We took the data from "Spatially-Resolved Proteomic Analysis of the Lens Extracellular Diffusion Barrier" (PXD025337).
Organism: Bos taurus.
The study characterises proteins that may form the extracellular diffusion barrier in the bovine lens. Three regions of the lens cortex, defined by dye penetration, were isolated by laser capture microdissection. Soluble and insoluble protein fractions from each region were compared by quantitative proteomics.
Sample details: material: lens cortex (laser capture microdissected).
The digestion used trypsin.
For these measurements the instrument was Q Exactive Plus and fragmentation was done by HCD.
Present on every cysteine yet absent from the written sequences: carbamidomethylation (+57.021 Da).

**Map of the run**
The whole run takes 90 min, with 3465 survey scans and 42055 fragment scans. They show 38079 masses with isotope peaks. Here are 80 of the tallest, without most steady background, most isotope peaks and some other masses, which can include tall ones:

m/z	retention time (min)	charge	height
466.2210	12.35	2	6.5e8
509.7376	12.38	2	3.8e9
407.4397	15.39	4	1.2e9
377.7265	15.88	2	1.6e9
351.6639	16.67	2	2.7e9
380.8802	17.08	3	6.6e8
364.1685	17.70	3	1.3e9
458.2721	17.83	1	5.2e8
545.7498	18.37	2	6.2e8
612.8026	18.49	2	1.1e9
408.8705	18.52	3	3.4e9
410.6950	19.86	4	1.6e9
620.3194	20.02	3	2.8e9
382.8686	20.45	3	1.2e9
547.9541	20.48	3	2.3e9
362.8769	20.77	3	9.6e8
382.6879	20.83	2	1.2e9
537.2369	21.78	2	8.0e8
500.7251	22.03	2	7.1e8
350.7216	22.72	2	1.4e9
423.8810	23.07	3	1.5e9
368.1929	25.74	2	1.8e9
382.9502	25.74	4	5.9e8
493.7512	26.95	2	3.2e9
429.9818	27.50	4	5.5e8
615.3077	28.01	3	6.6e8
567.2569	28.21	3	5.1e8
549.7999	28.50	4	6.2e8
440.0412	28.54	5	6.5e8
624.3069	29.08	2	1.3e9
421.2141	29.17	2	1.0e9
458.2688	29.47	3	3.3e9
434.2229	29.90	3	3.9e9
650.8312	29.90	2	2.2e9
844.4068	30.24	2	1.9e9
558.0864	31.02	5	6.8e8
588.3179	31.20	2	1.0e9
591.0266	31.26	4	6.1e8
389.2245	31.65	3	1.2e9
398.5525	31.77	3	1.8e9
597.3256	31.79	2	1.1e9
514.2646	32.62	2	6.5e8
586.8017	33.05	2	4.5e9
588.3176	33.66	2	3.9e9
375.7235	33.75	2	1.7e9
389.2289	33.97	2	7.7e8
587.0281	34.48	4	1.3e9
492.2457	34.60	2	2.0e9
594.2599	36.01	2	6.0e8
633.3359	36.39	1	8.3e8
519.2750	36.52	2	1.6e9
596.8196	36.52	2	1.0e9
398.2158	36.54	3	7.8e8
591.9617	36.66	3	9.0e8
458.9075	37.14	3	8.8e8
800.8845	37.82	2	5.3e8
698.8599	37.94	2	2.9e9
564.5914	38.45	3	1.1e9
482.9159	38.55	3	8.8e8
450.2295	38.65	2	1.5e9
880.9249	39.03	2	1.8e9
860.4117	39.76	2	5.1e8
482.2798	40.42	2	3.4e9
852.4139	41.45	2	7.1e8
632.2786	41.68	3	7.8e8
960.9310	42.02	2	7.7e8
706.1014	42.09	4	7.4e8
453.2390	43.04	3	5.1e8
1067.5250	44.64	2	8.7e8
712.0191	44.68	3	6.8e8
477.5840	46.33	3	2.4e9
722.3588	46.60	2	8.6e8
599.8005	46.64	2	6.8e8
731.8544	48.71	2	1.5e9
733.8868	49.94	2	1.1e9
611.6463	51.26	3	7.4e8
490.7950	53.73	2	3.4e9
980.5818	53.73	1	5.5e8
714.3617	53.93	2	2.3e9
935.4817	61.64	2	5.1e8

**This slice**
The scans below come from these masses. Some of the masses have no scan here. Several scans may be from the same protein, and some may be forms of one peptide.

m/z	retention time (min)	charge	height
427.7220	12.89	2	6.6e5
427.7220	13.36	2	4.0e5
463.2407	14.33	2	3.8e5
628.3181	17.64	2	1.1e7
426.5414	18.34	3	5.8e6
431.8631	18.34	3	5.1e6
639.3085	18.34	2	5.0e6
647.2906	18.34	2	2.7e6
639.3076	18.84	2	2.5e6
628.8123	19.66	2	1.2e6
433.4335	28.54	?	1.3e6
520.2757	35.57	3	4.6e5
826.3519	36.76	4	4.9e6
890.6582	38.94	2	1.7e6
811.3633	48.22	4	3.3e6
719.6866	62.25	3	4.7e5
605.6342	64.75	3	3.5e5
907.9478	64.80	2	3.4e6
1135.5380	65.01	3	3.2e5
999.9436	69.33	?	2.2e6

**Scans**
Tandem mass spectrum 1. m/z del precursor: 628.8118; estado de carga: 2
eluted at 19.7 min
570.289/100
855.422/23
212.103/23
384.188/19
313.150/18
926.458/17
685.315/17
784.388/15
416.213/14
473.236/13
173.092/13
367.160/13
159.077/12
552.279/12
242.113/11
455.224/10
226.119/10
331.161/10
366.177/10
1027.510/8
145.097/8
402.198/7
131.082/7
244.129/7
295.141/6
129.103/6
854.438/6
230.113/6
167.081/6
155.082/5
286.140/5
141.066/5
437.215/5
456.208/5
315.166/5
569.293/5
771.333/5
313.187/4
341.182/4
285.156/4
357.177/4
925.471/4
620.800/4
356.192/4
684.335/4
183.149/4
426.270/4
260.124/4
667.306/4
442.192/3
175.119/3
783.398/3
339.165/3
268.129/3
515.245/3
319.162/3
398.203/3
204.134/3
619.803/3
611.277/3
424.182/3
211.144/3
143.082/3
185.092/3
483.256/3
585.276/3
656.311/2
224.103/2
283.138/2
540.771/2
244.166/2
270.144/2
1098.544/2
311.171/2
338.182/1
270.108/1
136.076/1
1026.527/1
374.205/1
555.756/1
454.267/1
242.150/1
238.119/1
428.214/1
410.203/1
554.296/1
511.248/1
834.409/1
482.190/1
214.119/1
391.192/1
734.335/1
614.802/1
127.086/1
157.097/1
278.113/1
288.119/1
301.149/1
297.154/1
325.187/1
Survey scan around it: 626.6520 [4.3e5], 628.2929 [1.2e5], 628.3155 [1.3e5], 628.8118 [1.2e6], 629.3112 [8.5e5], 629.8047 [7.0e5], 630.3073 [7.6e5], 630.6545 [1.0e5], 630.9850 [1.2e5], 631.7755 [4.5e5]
Proposed peptide: ASATAAVN(+0.98)PGPDGK (prob. 99%)
Protein: Beta-crystallin B1 (CRYBB1, P07318)
Peak annotations: 127.086 is internal PG-CO, 129.103 is y1-H2O, 131.082 is a2, 141.066 is b2-H2O, 143.082 is internal AA, 145.097 is internal AT-CO, 155.082 is internal PG, 159.077 is b2, 173.092 is internal AT, 204.134 is y2, 212.103 is b3-H2O, 226.119 is internal ATA-H2O, 230.113 is b3, 242.113 is internal SAT-H2O, 242.150 is internal AAV, 244.129 is internal ATA, 260.124 is internal SAT, 270.108 is internal N(+0.98)PG, 286.140 is internal AVN(+0.98), 301.149 is y3-H2O, 313.150 is b4-H2O, 315.166 is internal ATAA, 319.162 is y3, 331.161 is b4, 357.177 is internal AAVN(+0.98), 367.160 is internal N(+0.98)PGP, 374.205 is a5, 384.188 is b5-H2O, 398.203 is y4-H2O, 402.198 is b5, 416.213 is y4, 424.182 is internal PGPDG, 428.214 is y9(2+), 455.224 is b6-H2O, 456.208 is y5-NH3, 473.236 is b6, 540.771 is y12-H2O(2+), 552.279 is y6-H2O, 554.296 is b7-H2O, 570.289 is y6, 619.803 is precursor-H2O(2+), 667.306 is y7-H2O, 685.315 is y7, 784.388 is b9, 855.422 is y9, 926.458 is y10, 1027.510 is y11, 1098.544 is y12

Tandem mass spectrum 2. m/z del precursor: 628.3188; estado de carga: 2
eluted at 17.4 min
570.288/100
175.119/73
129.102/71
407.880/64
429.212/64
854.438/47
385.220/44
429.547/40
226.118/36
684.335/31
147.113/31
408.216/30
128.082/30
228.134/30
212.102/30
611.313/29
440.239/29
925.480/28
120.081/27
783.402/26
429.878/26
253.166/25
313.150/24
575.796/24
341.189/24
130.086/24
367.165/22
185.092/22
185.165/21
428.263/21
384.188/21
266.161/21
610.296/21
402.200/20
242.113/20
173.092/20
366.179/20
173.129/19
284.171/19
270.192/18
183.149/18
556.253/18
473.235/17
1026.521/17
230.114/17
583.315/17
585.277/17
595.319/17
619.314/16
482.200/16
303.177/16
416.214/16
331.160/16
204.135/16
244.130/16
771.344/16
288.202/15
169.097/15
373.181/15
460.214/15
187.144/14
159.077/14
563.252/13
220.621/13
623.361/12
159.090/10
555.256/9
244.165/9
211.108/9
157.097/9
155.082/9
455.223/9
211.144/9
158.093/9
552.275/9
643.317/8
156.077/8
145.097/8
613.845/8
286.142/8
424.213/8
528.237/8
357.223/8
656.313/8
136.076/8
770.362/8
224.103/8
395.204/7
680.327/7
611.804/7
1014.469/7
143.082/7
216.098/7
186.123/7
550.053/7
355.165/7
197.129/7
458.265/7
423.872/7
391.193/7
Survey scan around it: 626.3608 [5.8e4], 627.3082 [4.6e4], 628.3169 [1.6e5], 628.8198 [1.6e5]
Compared with scan 1, this peptide measures about 0.99 Da lighter. Recurring here: that scan's b2, b3, b4, b5, b6, y2, y4 and y6. Moved by the same mass: that scan's b9 to 783.402, y7 to 684.335, y9 to 854.438, y10 to 925.480, y11 to 1026.521.
Proposed peptide: ASATAAVNPGPDGK (prob. 99%)
Protein: Beta-crystallin B1 (CRYBB1, P07318)
Peak annotations: 129.102 is y1-H2O, 130.086 is y1-NH3, 147.113 is y1, 159.077 is b2, 186.123 is y2-H2O, 204.135 is y2, 212.102 is b3-H2O, 226.118 is internal ATA-H2O, 230.114 is b3, 244.130 is internal ATA, 313.150 is b4-H2O, 331.160 is b4, 366.179 is internal NPGP, 384.188 is b5-H2O, 402.200 is b5, 416.214 is y4, 455.223 is b6-H2O, 473.235 is b6, 552.275 is y6-H2O, 570.288 is y6, 619.314 is precursor-H2O(2+), 684.335 is y7, 783.402 is b9, 854.438 is y9, 925.480 is y10, 1026.521 is y11

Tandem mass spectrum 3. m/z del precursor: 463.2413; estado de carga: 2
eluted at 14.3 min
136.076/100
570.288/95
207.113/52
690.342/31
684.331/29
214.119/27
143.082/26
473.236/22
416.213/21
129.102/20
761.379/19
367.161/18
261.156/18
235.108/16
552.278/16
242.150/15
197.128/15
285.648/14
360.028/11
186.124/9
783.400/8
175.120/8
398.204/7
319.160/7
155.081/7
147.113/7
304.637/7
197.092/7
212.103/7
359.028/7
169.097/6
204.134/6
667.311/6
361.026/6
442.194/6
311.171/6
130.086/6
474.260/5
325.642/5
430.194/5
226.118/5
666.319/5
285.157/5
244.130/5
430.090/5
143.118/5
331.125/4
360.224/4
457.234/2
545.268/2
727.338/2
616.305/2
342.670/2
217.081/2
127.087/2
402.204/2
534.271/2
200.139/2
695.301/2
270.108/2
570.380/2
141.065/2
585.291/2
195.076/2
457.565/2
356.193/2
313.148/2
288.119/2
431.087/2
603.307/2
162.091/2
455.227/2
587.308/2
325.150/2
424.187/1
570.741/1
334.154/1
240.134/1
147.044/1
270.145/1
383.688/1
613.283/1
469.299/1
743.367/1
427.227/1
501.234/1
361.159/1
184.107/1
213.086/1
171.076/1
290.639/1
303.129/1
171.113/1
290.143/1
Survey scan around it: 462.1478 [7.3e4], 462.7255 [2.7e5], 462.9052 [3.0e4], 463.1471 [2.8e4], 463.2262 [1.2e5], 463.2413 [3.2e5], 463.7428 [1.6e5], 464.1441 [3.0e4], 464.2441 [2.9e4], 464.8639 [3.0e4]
Against scan 2, the neutral mass is about 330.15 Da lighter. Shared peaks include scan 2's y1, y2, y4, y6 and y7. Shifted by that mass: scan 2's b6 to 143.082 (b2 here).
Proposed peptide: AAVNPGPDGK (prob. 99%)
Protein: Beta-crystallin B1 (CRYBB1, P07318)
Peak annotations: 129.102 is y1-H2O, 130.086 is y1-NH3, 143.082 is b2, 147.113 is y1, 186.124 is y2-H2O, 204.134 is y2, 242.150 is b3, 270.108 is internal GPD, 285.157 is internal AVN, 285.648 is y6(2+), 311.171 is internal VNP, 319.160 is y3, 334.154 is y7-NH3(2+), 342.670 is y7(2+), 356.193 is b4, 367.161 is internal PGPD, 383.688 is y8-NH3(2+), 398.204 is y4-H2O, 416.213 is y4, 455.227 is y5-H2O, 473.236 is y5, 552.278 is y6-H2O, 570.288 is y6, 666.319 is y7-H2O, 667.311 is y7-NH3, 684.331 is y7, 783.400 is y8

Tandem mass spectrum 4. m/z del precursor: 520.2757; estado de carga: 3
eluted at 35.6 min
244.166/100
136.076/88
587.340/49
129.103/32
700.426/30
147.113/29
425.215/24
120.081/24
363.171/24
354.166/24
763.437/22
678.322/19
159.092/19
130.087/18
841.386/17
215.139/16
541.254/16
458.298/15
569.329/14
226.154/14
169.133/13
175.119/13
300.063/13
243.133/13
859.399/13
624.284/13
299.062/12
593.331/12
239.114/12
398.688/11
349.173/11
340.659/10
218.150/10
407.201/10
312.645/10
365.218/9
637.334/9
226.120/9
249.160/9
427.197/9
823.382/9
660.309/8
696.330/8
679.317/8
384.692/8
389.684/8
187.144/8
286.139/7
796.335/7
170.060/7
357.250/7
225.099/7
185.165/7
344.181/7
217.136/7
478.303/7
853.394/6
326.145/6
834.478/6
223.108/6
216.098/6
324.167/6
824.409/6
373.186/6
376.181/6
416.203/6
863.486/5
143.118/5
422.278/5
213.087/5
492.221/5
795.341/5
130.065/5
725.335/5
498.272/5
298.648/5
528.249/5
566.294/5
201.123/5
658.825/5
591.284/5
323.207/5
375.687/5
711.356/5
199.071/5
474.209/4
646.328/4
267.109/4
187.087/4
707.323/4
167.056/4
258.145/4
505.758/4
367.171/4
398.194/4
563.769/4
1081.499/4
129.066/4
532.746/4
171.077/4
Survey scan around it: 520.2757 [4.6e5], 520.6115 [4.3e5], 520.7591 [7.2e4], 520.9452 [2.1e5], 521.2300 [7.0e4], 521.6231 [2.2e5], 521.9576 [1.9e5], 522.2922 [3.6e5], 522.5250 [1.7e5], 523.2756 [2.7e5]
Proposed peptide: VSHTPSSYIETLPK (prob. 99%)
Protein: Nucleosome assembly protein 1-like 4 (NAP1L4, Q2TA40)
Peak annotations: 129.103 is y1-H2O, 130.087 is y1-NH3, 136.076 is Imm-Y, 147.113 is y1, 226.154 is y2-H2O, 244.166 is y2, 286.139 is internal TPS, 324.167 is b3, 326.145 is internal SHT, 344.181 is internal IET, 357.250 is y3, 407.201 is b4-H2O, 425.215 is b4, 458.298 is y4, 569.329 is y5-H2O, 587.340 is y5, 591.284 is b6-H2O, 678.322 is b7-H2O, 696.330 is b7, 700.426 is y6, 841.386 is b8-H2O, 859.399 is b8, 863.486 is y7

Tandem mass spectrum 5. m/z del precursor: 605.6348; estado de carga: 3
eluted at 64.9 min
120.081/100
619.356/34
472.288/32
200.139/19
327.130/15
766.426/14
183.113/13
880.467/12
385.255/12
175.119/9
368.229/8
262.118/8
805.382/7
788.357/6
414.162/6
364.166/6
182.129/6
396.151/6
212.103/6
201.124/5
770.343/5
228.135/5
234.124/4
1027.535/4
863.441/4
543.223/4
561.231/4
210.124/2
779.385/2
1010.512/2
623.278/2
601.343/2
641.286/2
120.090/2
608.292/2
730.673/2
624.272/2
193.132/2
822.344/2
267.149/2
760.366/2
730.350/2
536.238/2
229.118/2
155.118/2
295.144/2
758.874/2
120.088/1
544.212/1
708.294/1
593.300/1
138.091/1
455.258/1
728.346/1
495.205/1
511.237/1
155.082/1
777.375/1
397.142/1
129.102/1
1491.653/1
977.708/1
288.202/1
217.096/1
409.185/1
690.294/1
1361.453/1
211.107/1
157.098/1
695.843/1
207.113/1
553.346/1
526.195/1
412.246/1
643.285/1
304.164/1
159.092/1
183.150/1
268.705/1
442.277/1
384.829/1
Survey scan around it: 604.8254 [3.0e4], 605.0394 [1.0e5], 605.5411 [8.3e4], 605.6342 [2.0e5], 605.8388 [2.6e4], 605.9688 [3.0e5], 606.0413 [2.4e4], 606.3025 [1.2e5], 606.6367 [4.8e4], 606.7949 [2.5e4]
Proposed peptide: QVPNDSFFNFFSPLR (prob. 99%)
Protein: Nucleosome assembly protein 1-like 4 (NAP1L4, Q2TA40)
Peak annotations: 120.081 is Imm-F, 175.119 is y1, 193.132 is y3(2+), 200.139 is a2, 210.124 is b2-H2O, 211.107 is b2-NH3, 212.103 is internal PN, 228.135 is b2, 234.124 is internal FN-CO, 262.118 is internal FN, 267.149 is internal FF-CO, 288.202 is y2, 295.144 is internal FF, 327.130 is internal PND, 368.229 is y3-NH3, 385.255 is y3, 409.185 is internal FFN, 414.162 is internal PNDS, 455.258 is y4-NH3, 472.288 is y4, 561.231 is internal PNDSF, 601.343 is y5-H2O, 619.356 is y5, 623.278 is b6-H2O, 641.286 is b6, 708.294 is internal PNDSFF, 760.366 is a7, 766.426 is y6, 770.343 is b7-H2O, 788.357 is b7, 863.441 is y7-NH3, 880.467 is y7, 1010.512 is y8-NH3, 1027.535 is y8

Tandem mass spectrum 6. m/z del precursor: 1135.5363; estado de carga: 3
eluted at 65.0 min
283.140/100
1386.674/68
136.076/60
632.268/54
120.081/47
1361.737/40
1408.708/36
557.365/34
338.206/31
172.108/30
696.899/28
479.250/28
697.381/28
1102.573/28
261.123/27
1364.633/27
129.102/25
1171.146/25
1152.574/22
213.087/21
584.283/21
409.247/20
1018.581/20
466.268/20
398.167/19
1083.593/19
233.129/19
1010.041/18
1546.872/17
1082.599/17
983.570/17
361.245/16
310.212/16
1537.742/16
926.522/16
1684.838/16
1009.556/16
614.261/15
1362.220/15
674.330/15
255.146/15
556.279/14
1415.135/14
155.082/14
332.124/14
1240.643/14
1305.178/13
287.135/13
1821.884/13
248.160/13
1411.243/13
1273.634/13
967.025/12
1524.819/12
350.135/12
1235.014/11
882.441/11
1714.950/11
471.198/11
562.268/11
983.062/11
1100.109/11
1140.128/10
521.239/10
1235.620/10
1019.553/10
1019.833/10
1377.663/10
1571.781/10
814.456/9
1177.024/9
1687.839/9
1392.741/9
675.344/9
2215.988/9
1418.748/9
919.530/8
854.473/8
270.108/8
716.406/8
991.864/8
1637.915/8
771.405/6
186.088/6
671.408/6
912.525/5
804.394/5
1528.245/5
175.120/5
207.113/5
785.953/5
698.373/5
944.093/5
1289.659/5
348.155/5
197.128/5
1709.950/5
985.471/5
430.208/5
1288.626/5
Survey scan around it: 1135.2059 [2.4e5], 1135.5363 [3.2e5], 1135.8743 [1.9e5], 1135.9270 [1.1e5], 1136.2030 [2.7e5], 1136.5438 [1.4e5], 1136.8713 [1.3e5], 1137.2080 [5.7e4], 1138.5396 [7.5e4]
Proposed peptide: FSDPGQPMSFVLEFHFEPNDYFTNPVLTK with an M+1 precursor (prob. 90%)
Peak annotations: 120.081 is Imm-F, 129.102 is y1-H2O, 136.076 is Imm-Y, 207.113 is a2, 248.160 is y2, 270.108 is internal DPG, 283.140 is internal PGQ, 310.212 is internal PVL, 332.124 is b3-H2O, 350.135 is b3, 361.245 is y3, 398.167 is internal DPGQ, 557.365 is y5, 562.268 is internal PMSFV, 614.261 is b6-H2O, 632.268 is b6, 671.408 is y6, 919.530 is y8, 1082.599 is y9, 1083.593 is y9 iso1, 1377.663 is y23-H2O(2+), 1386.674 is y23(2+), 1408.708 is y12, 1537.742 is y13, 1684.838 is y14, 1821.884 is y15

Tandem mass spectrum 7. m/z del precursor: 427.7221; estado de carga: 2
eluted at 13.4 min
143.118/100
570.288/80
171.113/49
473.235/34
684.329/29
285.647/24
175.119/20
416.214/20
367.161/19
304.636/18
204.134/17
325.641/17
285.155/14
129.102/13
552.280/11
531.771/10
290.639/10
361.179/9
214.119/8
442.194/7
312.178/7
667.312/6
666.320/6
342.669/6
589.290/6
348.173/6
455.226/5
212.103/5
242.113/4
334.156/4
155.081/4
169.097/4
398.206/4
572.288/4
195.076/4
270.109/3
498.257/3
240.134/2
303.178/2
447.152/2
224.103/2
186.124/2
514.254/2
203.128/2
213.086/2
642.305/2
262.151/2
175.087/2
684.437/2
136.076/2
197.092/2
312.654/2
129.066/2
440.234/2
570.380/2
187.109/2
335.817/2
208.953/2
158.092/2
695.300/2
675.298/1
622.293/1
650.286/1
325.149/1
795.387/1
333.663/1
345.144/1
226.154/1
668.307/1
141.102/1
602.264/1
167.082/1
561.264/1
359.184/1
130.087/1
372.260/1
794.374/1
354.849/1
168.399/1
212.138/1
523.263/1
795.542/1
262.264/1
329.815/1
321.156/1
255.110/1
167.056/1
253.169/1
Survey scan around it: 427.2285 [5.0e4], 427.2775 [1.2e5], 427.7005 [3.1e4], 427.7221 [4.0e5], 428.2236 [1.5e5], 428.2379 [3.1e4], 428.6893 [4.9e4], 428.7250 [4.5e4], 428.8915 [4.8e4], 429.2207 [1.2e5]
Relative to scan 3, the neutral mass is about 71.04 Da lighter. Shared peaks include that scan's y2, y4, y5, y6, y6(2+), y7 and y7(2+). Shifted by that mass: that scan's b3 to 171.113 (b2 here), b4 to 285.155 (b3 here).
Proposed peptide: AVNPGPDGK (prob. 99%)
Protein: Beta-crystallin B1 (CRYBB1, P07318)
Peak annotations: 129.102 is y1-H2O, 130.087 is y1-NH3, 143.118 is a2, 155.081 is internal PG, 171.113 is b2, 186.124 is y2-H2O, 187.109 is y2-NH3, 204.134 is y2, 212.103 is internal NP, 213.086 is internal PD, 214.119 is internal VN, 270.109 is internal GPD, 285.155 is b3, 285.647 is y6(2+), 333.663 is y7-H2O(2+), 334.156 is y7-NH3(2+), 342.669 is y7(2+), 367.161 is internal PGPD, 398.206 is y4-H2O, 416.214 is y4, 455.226 is y5-H2O, 473.235 is y5, 552.280 is y6-H2O, 570.288 is y6, 666.320 is y7-H2O, 684.329 is y7

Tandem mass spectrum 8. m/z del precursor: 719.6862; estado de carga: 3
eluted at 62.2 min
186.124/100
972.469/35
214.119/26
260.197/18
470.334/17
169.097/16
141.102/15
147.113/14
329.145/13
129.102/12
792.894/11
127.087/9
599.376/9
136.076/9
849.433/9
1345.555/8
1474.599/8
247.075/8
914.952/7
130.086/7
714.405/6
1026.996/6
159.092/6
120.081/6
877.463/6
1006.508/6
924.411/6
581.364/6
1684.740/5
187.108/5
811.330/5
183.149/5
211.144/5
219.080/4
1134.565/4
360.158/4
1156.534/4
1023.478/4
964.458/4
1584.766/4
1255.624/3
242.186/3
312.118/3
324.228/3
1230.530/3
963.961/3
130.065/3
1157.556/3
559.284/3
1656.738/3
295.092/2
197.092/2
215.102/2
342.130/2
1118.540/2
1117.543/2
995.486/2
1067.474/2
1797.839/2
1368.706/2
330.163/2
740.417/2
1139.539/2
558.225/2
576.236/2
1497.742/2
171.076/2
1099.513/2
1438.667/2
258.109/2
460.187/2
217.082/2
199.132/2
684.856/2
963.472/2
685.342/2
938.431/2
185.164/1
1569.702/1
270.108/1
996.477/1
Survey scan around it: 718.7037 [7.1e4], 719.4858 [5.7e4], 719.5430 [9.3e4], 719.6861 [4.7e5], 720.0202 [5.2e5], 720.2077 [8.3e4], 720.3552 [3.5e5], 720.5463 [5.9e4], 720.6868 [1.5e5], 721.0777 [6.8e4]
Proposed peptide: unidentified

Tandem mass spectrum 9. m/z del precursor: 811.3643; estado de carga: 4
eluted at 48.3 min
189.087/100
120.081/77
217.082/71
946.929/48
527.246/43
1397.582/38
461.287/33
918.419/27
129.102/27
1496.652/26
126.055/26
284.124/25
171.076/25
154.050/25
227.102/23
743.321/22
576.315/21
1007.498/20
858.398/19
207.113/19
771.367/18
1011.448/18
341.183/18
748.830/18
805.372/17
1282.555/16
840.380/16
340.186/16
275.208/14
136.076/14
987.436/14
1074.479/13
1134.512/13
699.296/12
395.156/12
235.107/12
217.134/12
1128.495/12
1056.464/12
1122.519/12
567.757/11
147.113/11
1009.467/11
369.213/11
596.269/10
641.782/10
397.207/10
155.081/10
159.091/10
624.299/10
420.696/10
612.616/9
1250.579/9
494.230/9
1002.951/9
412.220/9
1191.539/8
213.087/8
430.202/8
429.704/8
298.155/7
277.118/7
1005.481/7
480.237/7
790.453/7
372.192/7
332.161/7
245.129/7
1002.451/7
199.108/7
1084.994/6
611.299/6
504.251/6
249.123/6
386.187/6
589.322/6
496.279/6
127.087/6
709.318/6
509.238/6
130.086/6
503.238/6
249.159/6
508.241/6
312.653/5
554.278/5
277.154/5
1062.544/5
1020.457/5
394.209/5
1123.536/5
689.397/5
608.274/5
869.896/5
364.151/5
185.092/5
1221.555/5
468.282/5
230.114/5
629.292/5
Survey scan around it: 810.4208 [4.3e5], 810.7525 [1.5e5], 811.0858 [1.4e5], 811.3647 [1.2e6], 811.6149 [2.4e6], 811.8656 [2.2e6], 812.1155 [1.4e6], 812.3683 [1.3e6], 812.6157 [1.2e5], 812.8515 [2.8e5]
Proposed peptide: SEPDKADPFSFEGPEIVDCDGCTIDWKK (prob. 99%)
Protein: Nucleosome assembly protein 1-like 4 (NAP1L4, Q2TA40)
Peak annotations: 120.081 is Imm-F, 127.087 is internal GP-CO, 129.102 is y1-H2O, 130.086 is y1-NH3, 147.113 is y1, 155.081 is internal GP, 159.091 is Imm-W, 185.092 is internal PD-CO, 189.087 is a2, 199.108 is internal EP-CO, 207.113 is internal FS-CO, 213.087 is internal PD, 217.082 is b2, 217.134 is internal PF-CO, 227.102 is internal EP, 235.107 is internal FS, 245.129 is internal PF, 249.123 is internal FE-CO, 275.208 is y2, 277.118 is internal FE, 284.124 is internal ADP, 332.161 is internal PFS, 340.186 is internal PEI, 341.183 is internal PDK, 364.151 is internal SFE, 397.207 is internal GPEI, 412.220 is internal PDKA, 461.287 is y3, 494.230 is b9(2+), 504.251 is y8(2+), 527.246 is internal PDKAD, 576.315 is y4, 608.274 is internal PFSFE, 612.616 is y15(3+), 624.299 is internal PDKADP, 641.782 is y10(2+), 689.397 is y5, 699.296 is y11(2+), 743.321 is b7, 748.830 is y12(2+), 790.453 is y6, 805.372 is y13(2+), 840.380 is b8, 869.896 is y14(2+), 918.419 is y15(2+), 946.929 is y16(2+), 987.436 is b9, 1002.451 is y17-H2O(2+), 1002.951 is y17-H2O(2+) iso1, 1007.498 is y8, 1009.467 is y26(3+), 1011.448 is y17(2+), 1056.464 is b10-H2O, 1074.479 is b10, 1084.994 is y18(2+), 1122.519 is y9, 1128.495 is y19(2+), 1221.555 is b11, 1282.555 is y10, 1397.582 is y11, 1496.652 is y12

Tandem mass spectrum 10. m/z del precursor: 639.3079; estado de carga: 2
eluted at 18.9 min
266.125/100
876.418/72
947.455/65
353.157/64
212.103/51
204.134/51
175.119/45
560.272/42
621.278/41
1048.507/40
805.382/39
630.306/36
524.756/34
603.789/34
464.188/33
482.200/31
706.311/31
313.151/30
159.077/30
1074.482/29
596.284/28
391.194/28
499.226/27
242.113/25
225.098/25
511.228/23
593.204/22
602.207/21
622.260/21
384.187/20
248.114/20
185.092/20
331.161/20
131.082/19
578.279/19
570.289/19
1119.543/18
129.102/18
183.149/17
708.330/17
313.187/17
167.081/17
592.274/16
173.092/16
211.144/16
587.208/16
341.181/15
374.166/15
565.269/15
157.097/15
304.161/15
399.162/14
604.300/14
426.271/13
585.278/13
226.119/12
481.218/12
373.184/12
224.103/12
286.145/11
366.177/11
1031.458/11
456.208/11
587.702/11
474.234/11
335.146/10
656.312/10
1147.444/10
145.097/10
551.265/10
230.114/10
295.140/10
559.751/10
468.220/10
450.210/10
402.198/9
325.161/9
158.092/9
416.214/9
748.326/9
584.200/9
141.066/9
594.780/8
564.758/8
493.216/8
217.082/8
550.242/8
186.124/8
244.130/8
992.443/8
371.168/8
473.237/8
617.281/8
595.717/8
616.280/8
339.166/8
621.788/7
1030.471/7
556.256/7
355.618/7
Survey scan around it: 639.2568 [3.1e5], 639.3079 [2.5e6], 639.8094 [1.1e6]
Proposed peptide: no peptide assigned

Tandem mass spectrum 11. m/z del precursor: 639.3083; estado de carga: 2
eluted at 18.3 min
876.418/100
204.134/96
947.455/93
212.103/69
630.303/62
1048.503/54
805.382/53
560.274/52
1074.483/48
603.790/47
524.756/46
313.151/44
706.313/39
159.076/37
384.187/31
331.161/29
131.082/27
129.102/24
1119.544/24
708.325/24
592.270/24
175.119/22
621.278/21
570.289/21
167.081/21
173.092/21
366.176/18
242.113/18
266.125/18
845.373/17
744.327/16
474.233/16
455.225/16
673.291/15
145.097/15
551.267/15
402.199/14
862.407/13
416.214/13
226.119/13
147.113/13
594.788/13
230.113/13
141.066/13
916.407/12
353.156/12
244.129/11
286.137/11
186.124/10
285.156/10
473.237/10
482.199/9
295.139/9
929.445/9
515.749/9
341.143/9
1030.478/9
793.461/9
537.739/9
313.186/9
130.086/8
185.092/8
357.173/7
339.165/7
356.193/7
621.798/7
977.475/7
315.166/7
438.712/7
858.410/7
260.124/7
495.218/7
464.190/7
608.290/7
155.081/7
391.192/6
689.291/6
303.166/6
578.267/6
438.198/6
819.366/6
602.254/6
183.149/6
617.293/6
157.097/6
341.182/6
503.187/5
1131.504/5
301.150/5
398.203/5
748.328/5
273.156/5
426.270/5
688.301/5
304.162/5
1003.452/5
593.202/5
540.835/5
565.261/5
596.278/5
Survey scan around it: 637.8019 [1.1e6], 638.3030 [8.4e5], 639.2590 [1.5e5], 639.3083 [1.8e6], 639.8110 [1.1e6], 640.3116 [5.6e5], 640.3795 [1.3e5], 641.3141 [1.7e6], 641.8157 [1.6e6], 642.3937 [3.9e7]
Compared with scan 2, this peptide measures about 21.98 Da heavier. Recurring here: that scan's b2, b3, b4, b5, b6, y1 and y2. Moved by the same mass: that scan's y4 to 438.198, y6 to 592.270, y7 to 706.313, y9 to 876.418, y10 to 947.455.
Proposed peptide: ASATAAVNPGPDGK with a sodium ion in place of a proton (+21.982 Da); the site is not settled (prob. 90%)
Protein: Beta-crystallin B1 (CRYBB1, P07318)
Peak annotations: 129.102 is y1-H2O, 130.086 is y1-NH3, 131.082 is a2, 141.066 is b2-H2O, 145.097 is internal AT-CO, 147.113 is y1, 155.081 is internal PG, 159.076 is b2, 173.092 is internal AT, 186.124 is y2-H2O, 204.134 is y2, 212.103 is b3-H2O, 226.119 is internal ATA-H2O, 230.113 is b3, 242.113 is internal SAT-H2O, 244.129 is internal ATA, 260.124 is internal SAT, 285.156 is internal AVN, 303.166 is a4, 313.151 is b4-H2O, 315.166 is internal ATAA, 331.161 is b4, 341.143 is y3, 356.193 is internal AAVN, 366.176 is internal NPGP, 384.187 is b5-H2O, 402.199 is b5, 438.198 is y4, 438.712 is y9(2+), 455.225 is b6-H2O, 473.237 is b6, 474.233 is y10(2+), 495.218 is y5, 515.749 is y11-H2O(2+), 524.756 is y11(2+), 551.267 is y12-H2O(2+), 560.274 is y12(2+), 592.270 is y6, 594.788 is y13-H2O(2+), 603.790 is y13(2+), 630.303 is precursor-H2O(2+), 688.301 is y7-H2O, 689.291 is y7-NH3, 706.313 is y7, 805.382 is y8, 858.410 is y9-H2O, 876.418 is y9, 929.445 is y10-H2O, 947.455 is y10, 1048.503 is y11, 1074.483 is b12, 1119.544 is y12, 1131.504 is b13

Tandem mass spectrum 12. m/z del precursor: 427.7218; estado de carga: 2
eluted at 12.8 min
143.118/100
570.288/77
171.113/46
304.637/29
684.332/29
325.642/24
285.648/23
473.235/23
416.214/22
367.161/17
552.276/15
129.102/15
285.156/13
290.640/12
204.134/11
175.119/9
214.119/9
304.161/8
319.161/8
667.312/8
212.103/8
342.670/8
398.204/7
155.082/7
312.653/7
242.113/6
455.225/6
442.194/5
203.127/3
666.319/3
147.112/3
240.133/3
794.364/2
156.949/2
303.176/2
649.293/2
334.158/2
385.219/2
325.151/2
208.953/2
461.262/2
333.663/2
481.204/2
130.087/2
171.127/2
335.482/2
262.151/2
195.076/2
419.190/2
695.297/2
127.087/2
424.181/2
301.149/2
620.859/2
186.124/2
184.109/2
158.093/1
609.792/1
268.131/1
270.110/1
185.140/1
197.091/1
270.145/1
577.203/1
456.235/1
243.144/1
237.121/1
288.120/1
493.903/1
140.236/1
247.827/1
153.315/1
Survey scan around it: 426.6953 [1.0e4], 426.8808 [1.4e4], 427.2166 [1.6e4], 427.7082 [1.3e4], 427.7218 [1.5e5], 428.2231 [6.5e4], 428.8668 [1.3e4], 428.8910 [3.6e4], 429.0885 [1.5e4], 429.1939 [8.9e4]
The same precursor as scan 7. Shared peaks include that scan's b3, y2, y4, y5, y6, y6(2+), y7 and y7(2+).
Proposed peptide: AVNPGPDGK (prob. 99%)
Protein: Beta-crystallin B1 (CRYBB1, P07318)
Peak annotations: 127.087 is internal PG-CO, 129.102 is y1-H2O, 130.087 is y1-NH3, 143.118 is a2, 147.112 is y1, 155.082 is internal PG, 171.113 is b2, 184.109 is internal NP-CO, 186.124 is y2-H2O, 204.134 is y2, 212.103 is internal NP, 214.119 is internal VN, 237.121 is y5(2+), 268.131 is b3-NH3, 270.110 is internal GPD, 285.156 is b3, 285.648 is y6(2+), 301.149 is y3-H2O, 319.161 is y3, 333.663 is y7-H2O(2+), 334.158 is y7-NH3(2+), 342.670 is y7(2+), 367.161 is internal PGPD, 398.204 is y4-H2O, 416.214 is y4, 424.181 is internal PGPDG, 455.225 is y5-H2O, 473.235 is y5, 552.276 is y6-H2O, 570.288 is y6, 666.319 is y7-H2O, 684.332 is y7

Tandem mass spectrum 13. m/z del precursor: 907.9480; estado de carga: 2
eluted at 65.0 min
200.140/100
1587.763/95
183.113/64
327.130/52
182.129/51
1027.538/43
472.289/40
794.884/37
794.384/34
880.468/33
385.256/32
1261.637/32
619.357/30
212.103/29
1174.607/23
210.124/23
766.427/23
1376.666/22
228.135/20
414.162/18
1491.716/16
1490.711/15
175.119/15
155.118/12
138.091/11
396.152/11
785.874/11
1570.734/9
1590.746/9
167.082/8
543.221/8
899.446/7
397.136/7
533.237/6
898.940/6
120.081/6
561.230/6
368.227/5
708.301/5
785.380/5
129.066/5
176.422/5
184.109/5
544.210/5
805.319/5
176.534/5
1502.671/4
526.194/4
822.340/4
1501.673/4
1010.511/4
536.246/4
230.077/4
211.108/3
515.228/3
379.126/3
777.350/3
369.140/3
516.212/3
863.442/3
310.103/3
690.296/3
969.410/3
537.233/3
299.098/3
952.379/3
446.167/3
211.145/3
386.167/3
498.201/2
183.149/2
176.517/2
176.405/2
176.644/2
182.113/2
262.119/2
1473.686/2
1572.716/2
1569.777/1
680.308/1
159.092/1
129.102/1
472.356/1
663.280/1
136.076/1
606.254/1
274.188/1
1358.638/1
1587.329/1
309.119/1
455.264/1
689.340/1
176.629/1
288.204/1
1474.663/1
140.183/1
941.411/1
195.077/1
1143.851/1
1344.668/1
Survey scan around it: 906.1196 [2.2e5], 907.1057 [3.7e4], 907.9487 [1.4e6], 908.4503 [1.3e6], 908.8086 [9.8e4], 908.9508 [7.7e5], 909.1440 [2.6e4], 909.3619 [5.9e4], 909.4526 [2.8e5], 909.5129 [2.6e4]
Same neutral mass as scan 5, in a different charge state and at about the same time. Recurring here: scan 5's y1, y2, y3, y4, y5, y6, y7 and y8.
Proposed peptide: QVPNDSFFNFFSPLR (prob. 99%)
Protein: Nucleosome assembly protein 1-like 4 (NAP1L4, Q2TA40)
Peak annotations: 120.081 is Imm-F, 175.119 is y1, 183.149 is internal PL-CO, 184.109 is internal PN-CO, 200.140 is a2, 210.124 is b2-H2O, 211.108 is b2-NH3, 211.145 is internal PL, 212.103 is internal PN, 228.135 is b2, 230.077 is internal ND, 262.119 is internal FN, 288.204 is y2, 327.130 is internal PND, 368.227 is y3-NH3, 385.256 is y3, 414.162 is internal PNDS, 455.264 is y4-NH3, 472.289 is y4, 536.246 is b5-H2O, 537.233 is b5-NH3, 561.230 is internal PNDSF, 619.357 is y5, 708.301 is internal PNDSFF, 766.427 is y6, 785.380 is y13-H2O(2+), 785.874 is y13-NH3(2+), 794.384 is y13(2+), 794.884 is y13(2+) iso1, 863.442 is y7-NH3, 880.468 is y7, 898.940 is precursor-H2O(2+), 899.446 is precursor-H2O(2+) iso1, 1010.511 is y8-NH3, 1027.538 is y8, 1174.607 is y9, 1261.637 is y10, 1376.666 is y11, 1473.686 is y12-NH3, 1490.711 is y12, 1491.716 is y12 iso1, 1570.734 is y13-NH3, 1587.763 is y13

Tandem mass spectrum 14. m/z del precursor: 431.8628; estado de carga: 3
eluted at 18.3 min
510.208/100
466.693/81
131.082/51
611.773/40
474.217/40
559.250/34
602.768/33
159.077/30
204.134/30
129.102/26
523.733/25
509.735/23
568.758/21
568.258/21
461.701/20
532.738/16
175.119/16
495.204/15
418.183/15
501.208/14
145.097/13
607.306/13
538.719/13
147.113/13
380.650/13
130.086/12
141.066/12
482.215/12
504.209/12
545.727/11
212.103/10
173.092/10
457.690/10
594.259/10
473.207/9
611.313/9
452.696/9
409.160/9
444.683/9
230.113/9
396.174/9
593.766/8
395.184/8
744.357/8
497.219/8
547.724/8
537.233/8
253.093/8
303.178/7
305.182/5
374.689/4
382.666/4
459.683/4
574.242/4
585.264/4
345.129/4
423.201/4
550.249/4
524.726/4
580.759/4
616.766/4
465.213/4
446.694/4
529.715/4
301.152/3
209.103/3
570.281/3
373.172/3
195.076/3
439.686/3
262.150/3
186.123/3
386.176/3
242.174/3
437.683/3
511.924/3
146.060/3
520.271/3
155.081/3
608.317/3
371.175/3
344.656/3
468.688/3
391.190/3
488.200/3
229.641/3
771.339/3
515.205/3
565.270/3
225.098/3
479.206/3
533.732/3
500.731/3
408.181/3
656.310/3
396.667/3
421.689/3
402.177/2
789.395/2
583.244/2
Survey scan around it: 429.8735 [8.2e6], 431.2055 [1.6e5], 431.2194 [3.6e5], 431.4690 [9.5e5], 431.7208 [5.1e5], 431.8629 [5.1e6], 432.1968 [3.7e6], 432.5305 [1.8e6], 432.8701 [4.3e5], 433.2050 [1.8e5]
Compared with scan 2, this peptide measures about 37.94 Da heavier. Shared peaks include that scan's b2, b3, y1 and y2.
Proposed peptide: ASATAAVNPGPDGK + a calcium ion in place of two protons (+37.947 Da) (site open) (prob. 90%)
Protein: Beta-crystallin B1 (CRYBB1, P07318)
Peak annotations: 129.102 is y1-H2O, 130.086 is y1-NH3, 131.082 is a2, 141.066 is b2-H2O, 147.113 is y1, 159.077 is b2, 186.123 is y2-H2O, 204.134 is y2, 212.103 is b3-H2O, 230.113 is b3, 408.181 is y13(3+), 446.694 is y9(2+), 473.207 is y10-H2O(2+), 482.215 is y10(2+), 523.733 is y11-H2O(2+), 532.738 is y11(2+), 559.250 is y12-H2O(2+), 568.258 is y12(2+), 568.758 is y12(2+) iso1, 602.768 is y13-H2O(2+), 611.773 is y13(2+)

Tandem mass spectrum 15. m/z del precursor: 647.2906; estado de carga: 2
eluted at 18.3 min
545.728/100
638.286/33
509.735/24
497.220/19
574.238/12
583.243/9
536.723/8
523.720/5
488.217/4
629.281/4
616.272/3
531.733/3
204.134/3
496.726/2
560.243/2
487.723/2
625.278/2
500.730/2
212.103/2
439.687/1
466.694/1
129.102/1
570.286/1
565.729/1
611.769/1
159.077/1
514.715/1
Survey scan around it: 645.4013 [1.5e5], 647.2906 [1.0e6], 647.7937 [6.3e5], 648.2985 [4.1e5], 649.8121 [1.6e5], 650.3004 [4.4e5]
Proposed peptide: ASATAAVNPGPDGK plus a calcium ion in place of two protons (+37.947 Da), site not determined (prob. 35%)
Protein: Beta-crystallin B1 (CRYBB1, P07318), if the peptide is right
Peak annotations: 129.102 is y1-H2O, 159.077 is b2, 204.134 is y2, 212.103 is b3-H2O, 611.769 is y13(2+), 638.286 is precursor-H2O(2+)

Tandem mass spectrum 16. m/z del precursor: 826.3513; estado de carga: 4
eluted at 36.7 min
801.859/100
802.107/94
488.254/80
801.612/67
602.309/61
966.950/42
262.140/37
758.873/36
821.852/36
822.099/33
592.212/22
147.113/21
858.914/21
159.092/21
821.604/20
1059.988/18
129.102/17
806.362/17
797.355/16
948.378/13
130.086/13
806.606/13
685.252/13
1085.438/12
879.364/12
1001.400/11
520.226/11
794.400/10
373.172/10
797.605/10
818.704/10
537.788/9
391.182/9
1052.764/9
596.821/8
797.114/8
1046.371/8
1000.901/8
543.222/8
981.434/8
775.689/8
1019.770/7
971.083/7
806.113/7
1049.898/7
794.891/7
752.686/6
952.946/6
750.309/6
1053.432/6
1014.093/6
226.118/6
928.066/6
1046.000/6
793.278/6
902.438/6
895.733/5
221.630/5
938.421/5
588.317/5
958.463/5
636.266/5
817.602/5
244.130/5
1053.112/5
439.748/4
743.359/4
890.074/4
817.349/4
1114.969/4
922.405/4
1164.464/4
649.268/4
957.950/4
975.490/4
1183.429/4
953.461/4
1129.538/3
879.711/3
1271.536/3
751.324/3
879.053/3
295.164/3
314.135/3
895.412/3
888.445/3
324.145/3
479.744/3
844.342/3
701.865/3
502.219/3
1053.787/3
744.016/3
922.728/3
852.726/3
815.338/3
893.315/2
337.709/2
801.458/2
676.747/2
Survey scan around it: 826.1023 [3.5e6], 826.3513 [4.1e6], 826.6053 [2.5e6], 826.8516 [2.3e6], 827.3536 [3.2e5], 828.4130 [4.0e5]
Proposed peptide: RREFITGDVEPTDAESEWHS(+79.97)ETEEEDK with an M+1 precursor (prob. 98%)
Protein: Nucleosome assembly protein 1-like 4 (NAP1L4, Q2TA40)
Peak annotations: 129.102 is y1-H2O, 130.086 is y1-NH3, 147.113 is y1, 159.092 is Imm-W, 221.630 is b3(2+), 244.130 is y2-H2O, 262.140 is y2, 295.164 is b4(2+), 314.135 is internal PTD, 324.145 is internal WH, 373.172 is y3-H2O, 391.182 is y3, 479.744 is b8-NH3(2+), 488.254 is b8(2+), 502.219 is y4-H2O, 520.226 is y4, 537.788 is b9(2+), 543.222 is y9-H3PO4(2+), 592.212 is y9(2+), 602.309 is b10(2+), 636.266 is y10-H3PO4(2+), 649.268 is y5, 676.747 is y10-NH3(2+), 685.252 is y10(2+), 750.309 is y6, 752.686 is b19(3+), 758.873 is b13(2+), 793.278 is y12(2+), 794.400 is b14(2+), 801.612 is precursor-H3PO4(4+), 801.859 is precursor-H3PO4(4+) iso1, 802.107 is precursor-H3PO4(4+) iso2, 821.604 is precursor-H2O(4+), 821.852 is precursor-NH3(4+), 822.099 is precursor-NH3(4+) iso1, 844.342 is y14-H3PO4(2+), 858.914 is b15(2+), 879.364 is y7, 893.315 is y14(2+), 902.438 is b16(2+), 928.066 is b23(3+), 948.378 is y8-H3PO4, 957.950 is b17-H2O(2+), 958.463 is b8-NH3, 966.950 is b17(2+), 971.083 is b24(3+), 975.490 is b8, 1000.901 is y17-H3PO4(2+), 1001.400 is y17-H3PO4(2+) iso1, 1014.093 is b25(3+), 1046.371 is y8, 1049.898 is y17(2+), 1059.988 is b18(2+), 1085.438 is y9-H3PO4, 1114.969 is y19-H3PO4(2+), 1183.429 is y9, 1271.536 is y10-H3PO4

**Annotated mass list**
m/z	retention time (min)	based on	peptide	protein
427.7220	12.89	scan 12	AVNPGPDGK	CRYBB1
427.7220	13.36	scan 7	AVNPGPDGK	CRYBB1
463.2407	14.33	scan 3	AAVNPGPDGK	CRYBB1
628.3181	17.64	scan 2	ASATAAVNPGPDGK	CRYBB1
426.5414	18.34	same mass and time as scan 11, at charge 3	ASATAAVNPGPDGK, carrying a sodium ion in place of a proton (+21.982 Da) at an undetermined site	CRYBB1
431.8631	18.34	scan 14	ASATAAVNPGPDGK with a calcium ion in place of two protons (+37.947 Da); the site is not settled	CRYBB1
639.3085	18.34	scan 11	ASATAAVNPGPDGK and a sodium ion in place of a proton (+21.982 Da), position not fixed by the fragments	CRYBB1
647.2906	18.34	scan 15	ASATAAVNPGPDGK with a calcium ion in place of two protons (+37.947 Da) (unlocalised) (only a guess)	CRYBB1, if the peptide is right
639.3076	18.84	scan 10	unlabelled	-
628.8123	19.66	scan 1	ASATAAVN(+0.98)PGPDGK	CRYBB1
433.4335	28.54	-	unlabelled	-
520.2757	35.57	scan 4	VSHTPSSYIETLPK	NAP1L4
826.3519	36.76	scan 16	RREFITGDVEPTDAESEWHS(+79.97)ETEEEDK with an M+1 precursor	NAP1L4
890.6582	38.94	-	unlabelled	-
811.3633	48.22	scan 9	SEPDKADPFSFEGPEIVDCDGCTIDWKK	NAP1L4
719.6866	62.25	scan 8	unlabelled	-
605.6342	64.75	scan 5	QVPNDSFFNFFSPLR	NAP1L4
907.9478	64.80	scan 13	QVPNDSFFNFFSPLR	NAP1L4
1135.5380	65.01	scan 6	FSDPGQPMSFVLEFHFEPNDYFTNPVLTK with an M+1 precursor	-
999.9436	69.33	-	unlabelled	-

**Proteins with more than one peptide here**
- Scans 1, 2, 3, 7, 11, 12 and 14: 3 peptides of Beta-crystallin B1 (CRYBB1, P07318). These scans cover residues 8-21 of its 253 residues. Scan 15 may belong here too.
- Scans 4, 5, 9, 13 and 16: 4 peptides of Nucleosome assembly protein 1-like 4 (NAP1L4, Q2TA40). These scans cover residues 48-61, 106-132, 229-256 and 283-297 of its 386 residues.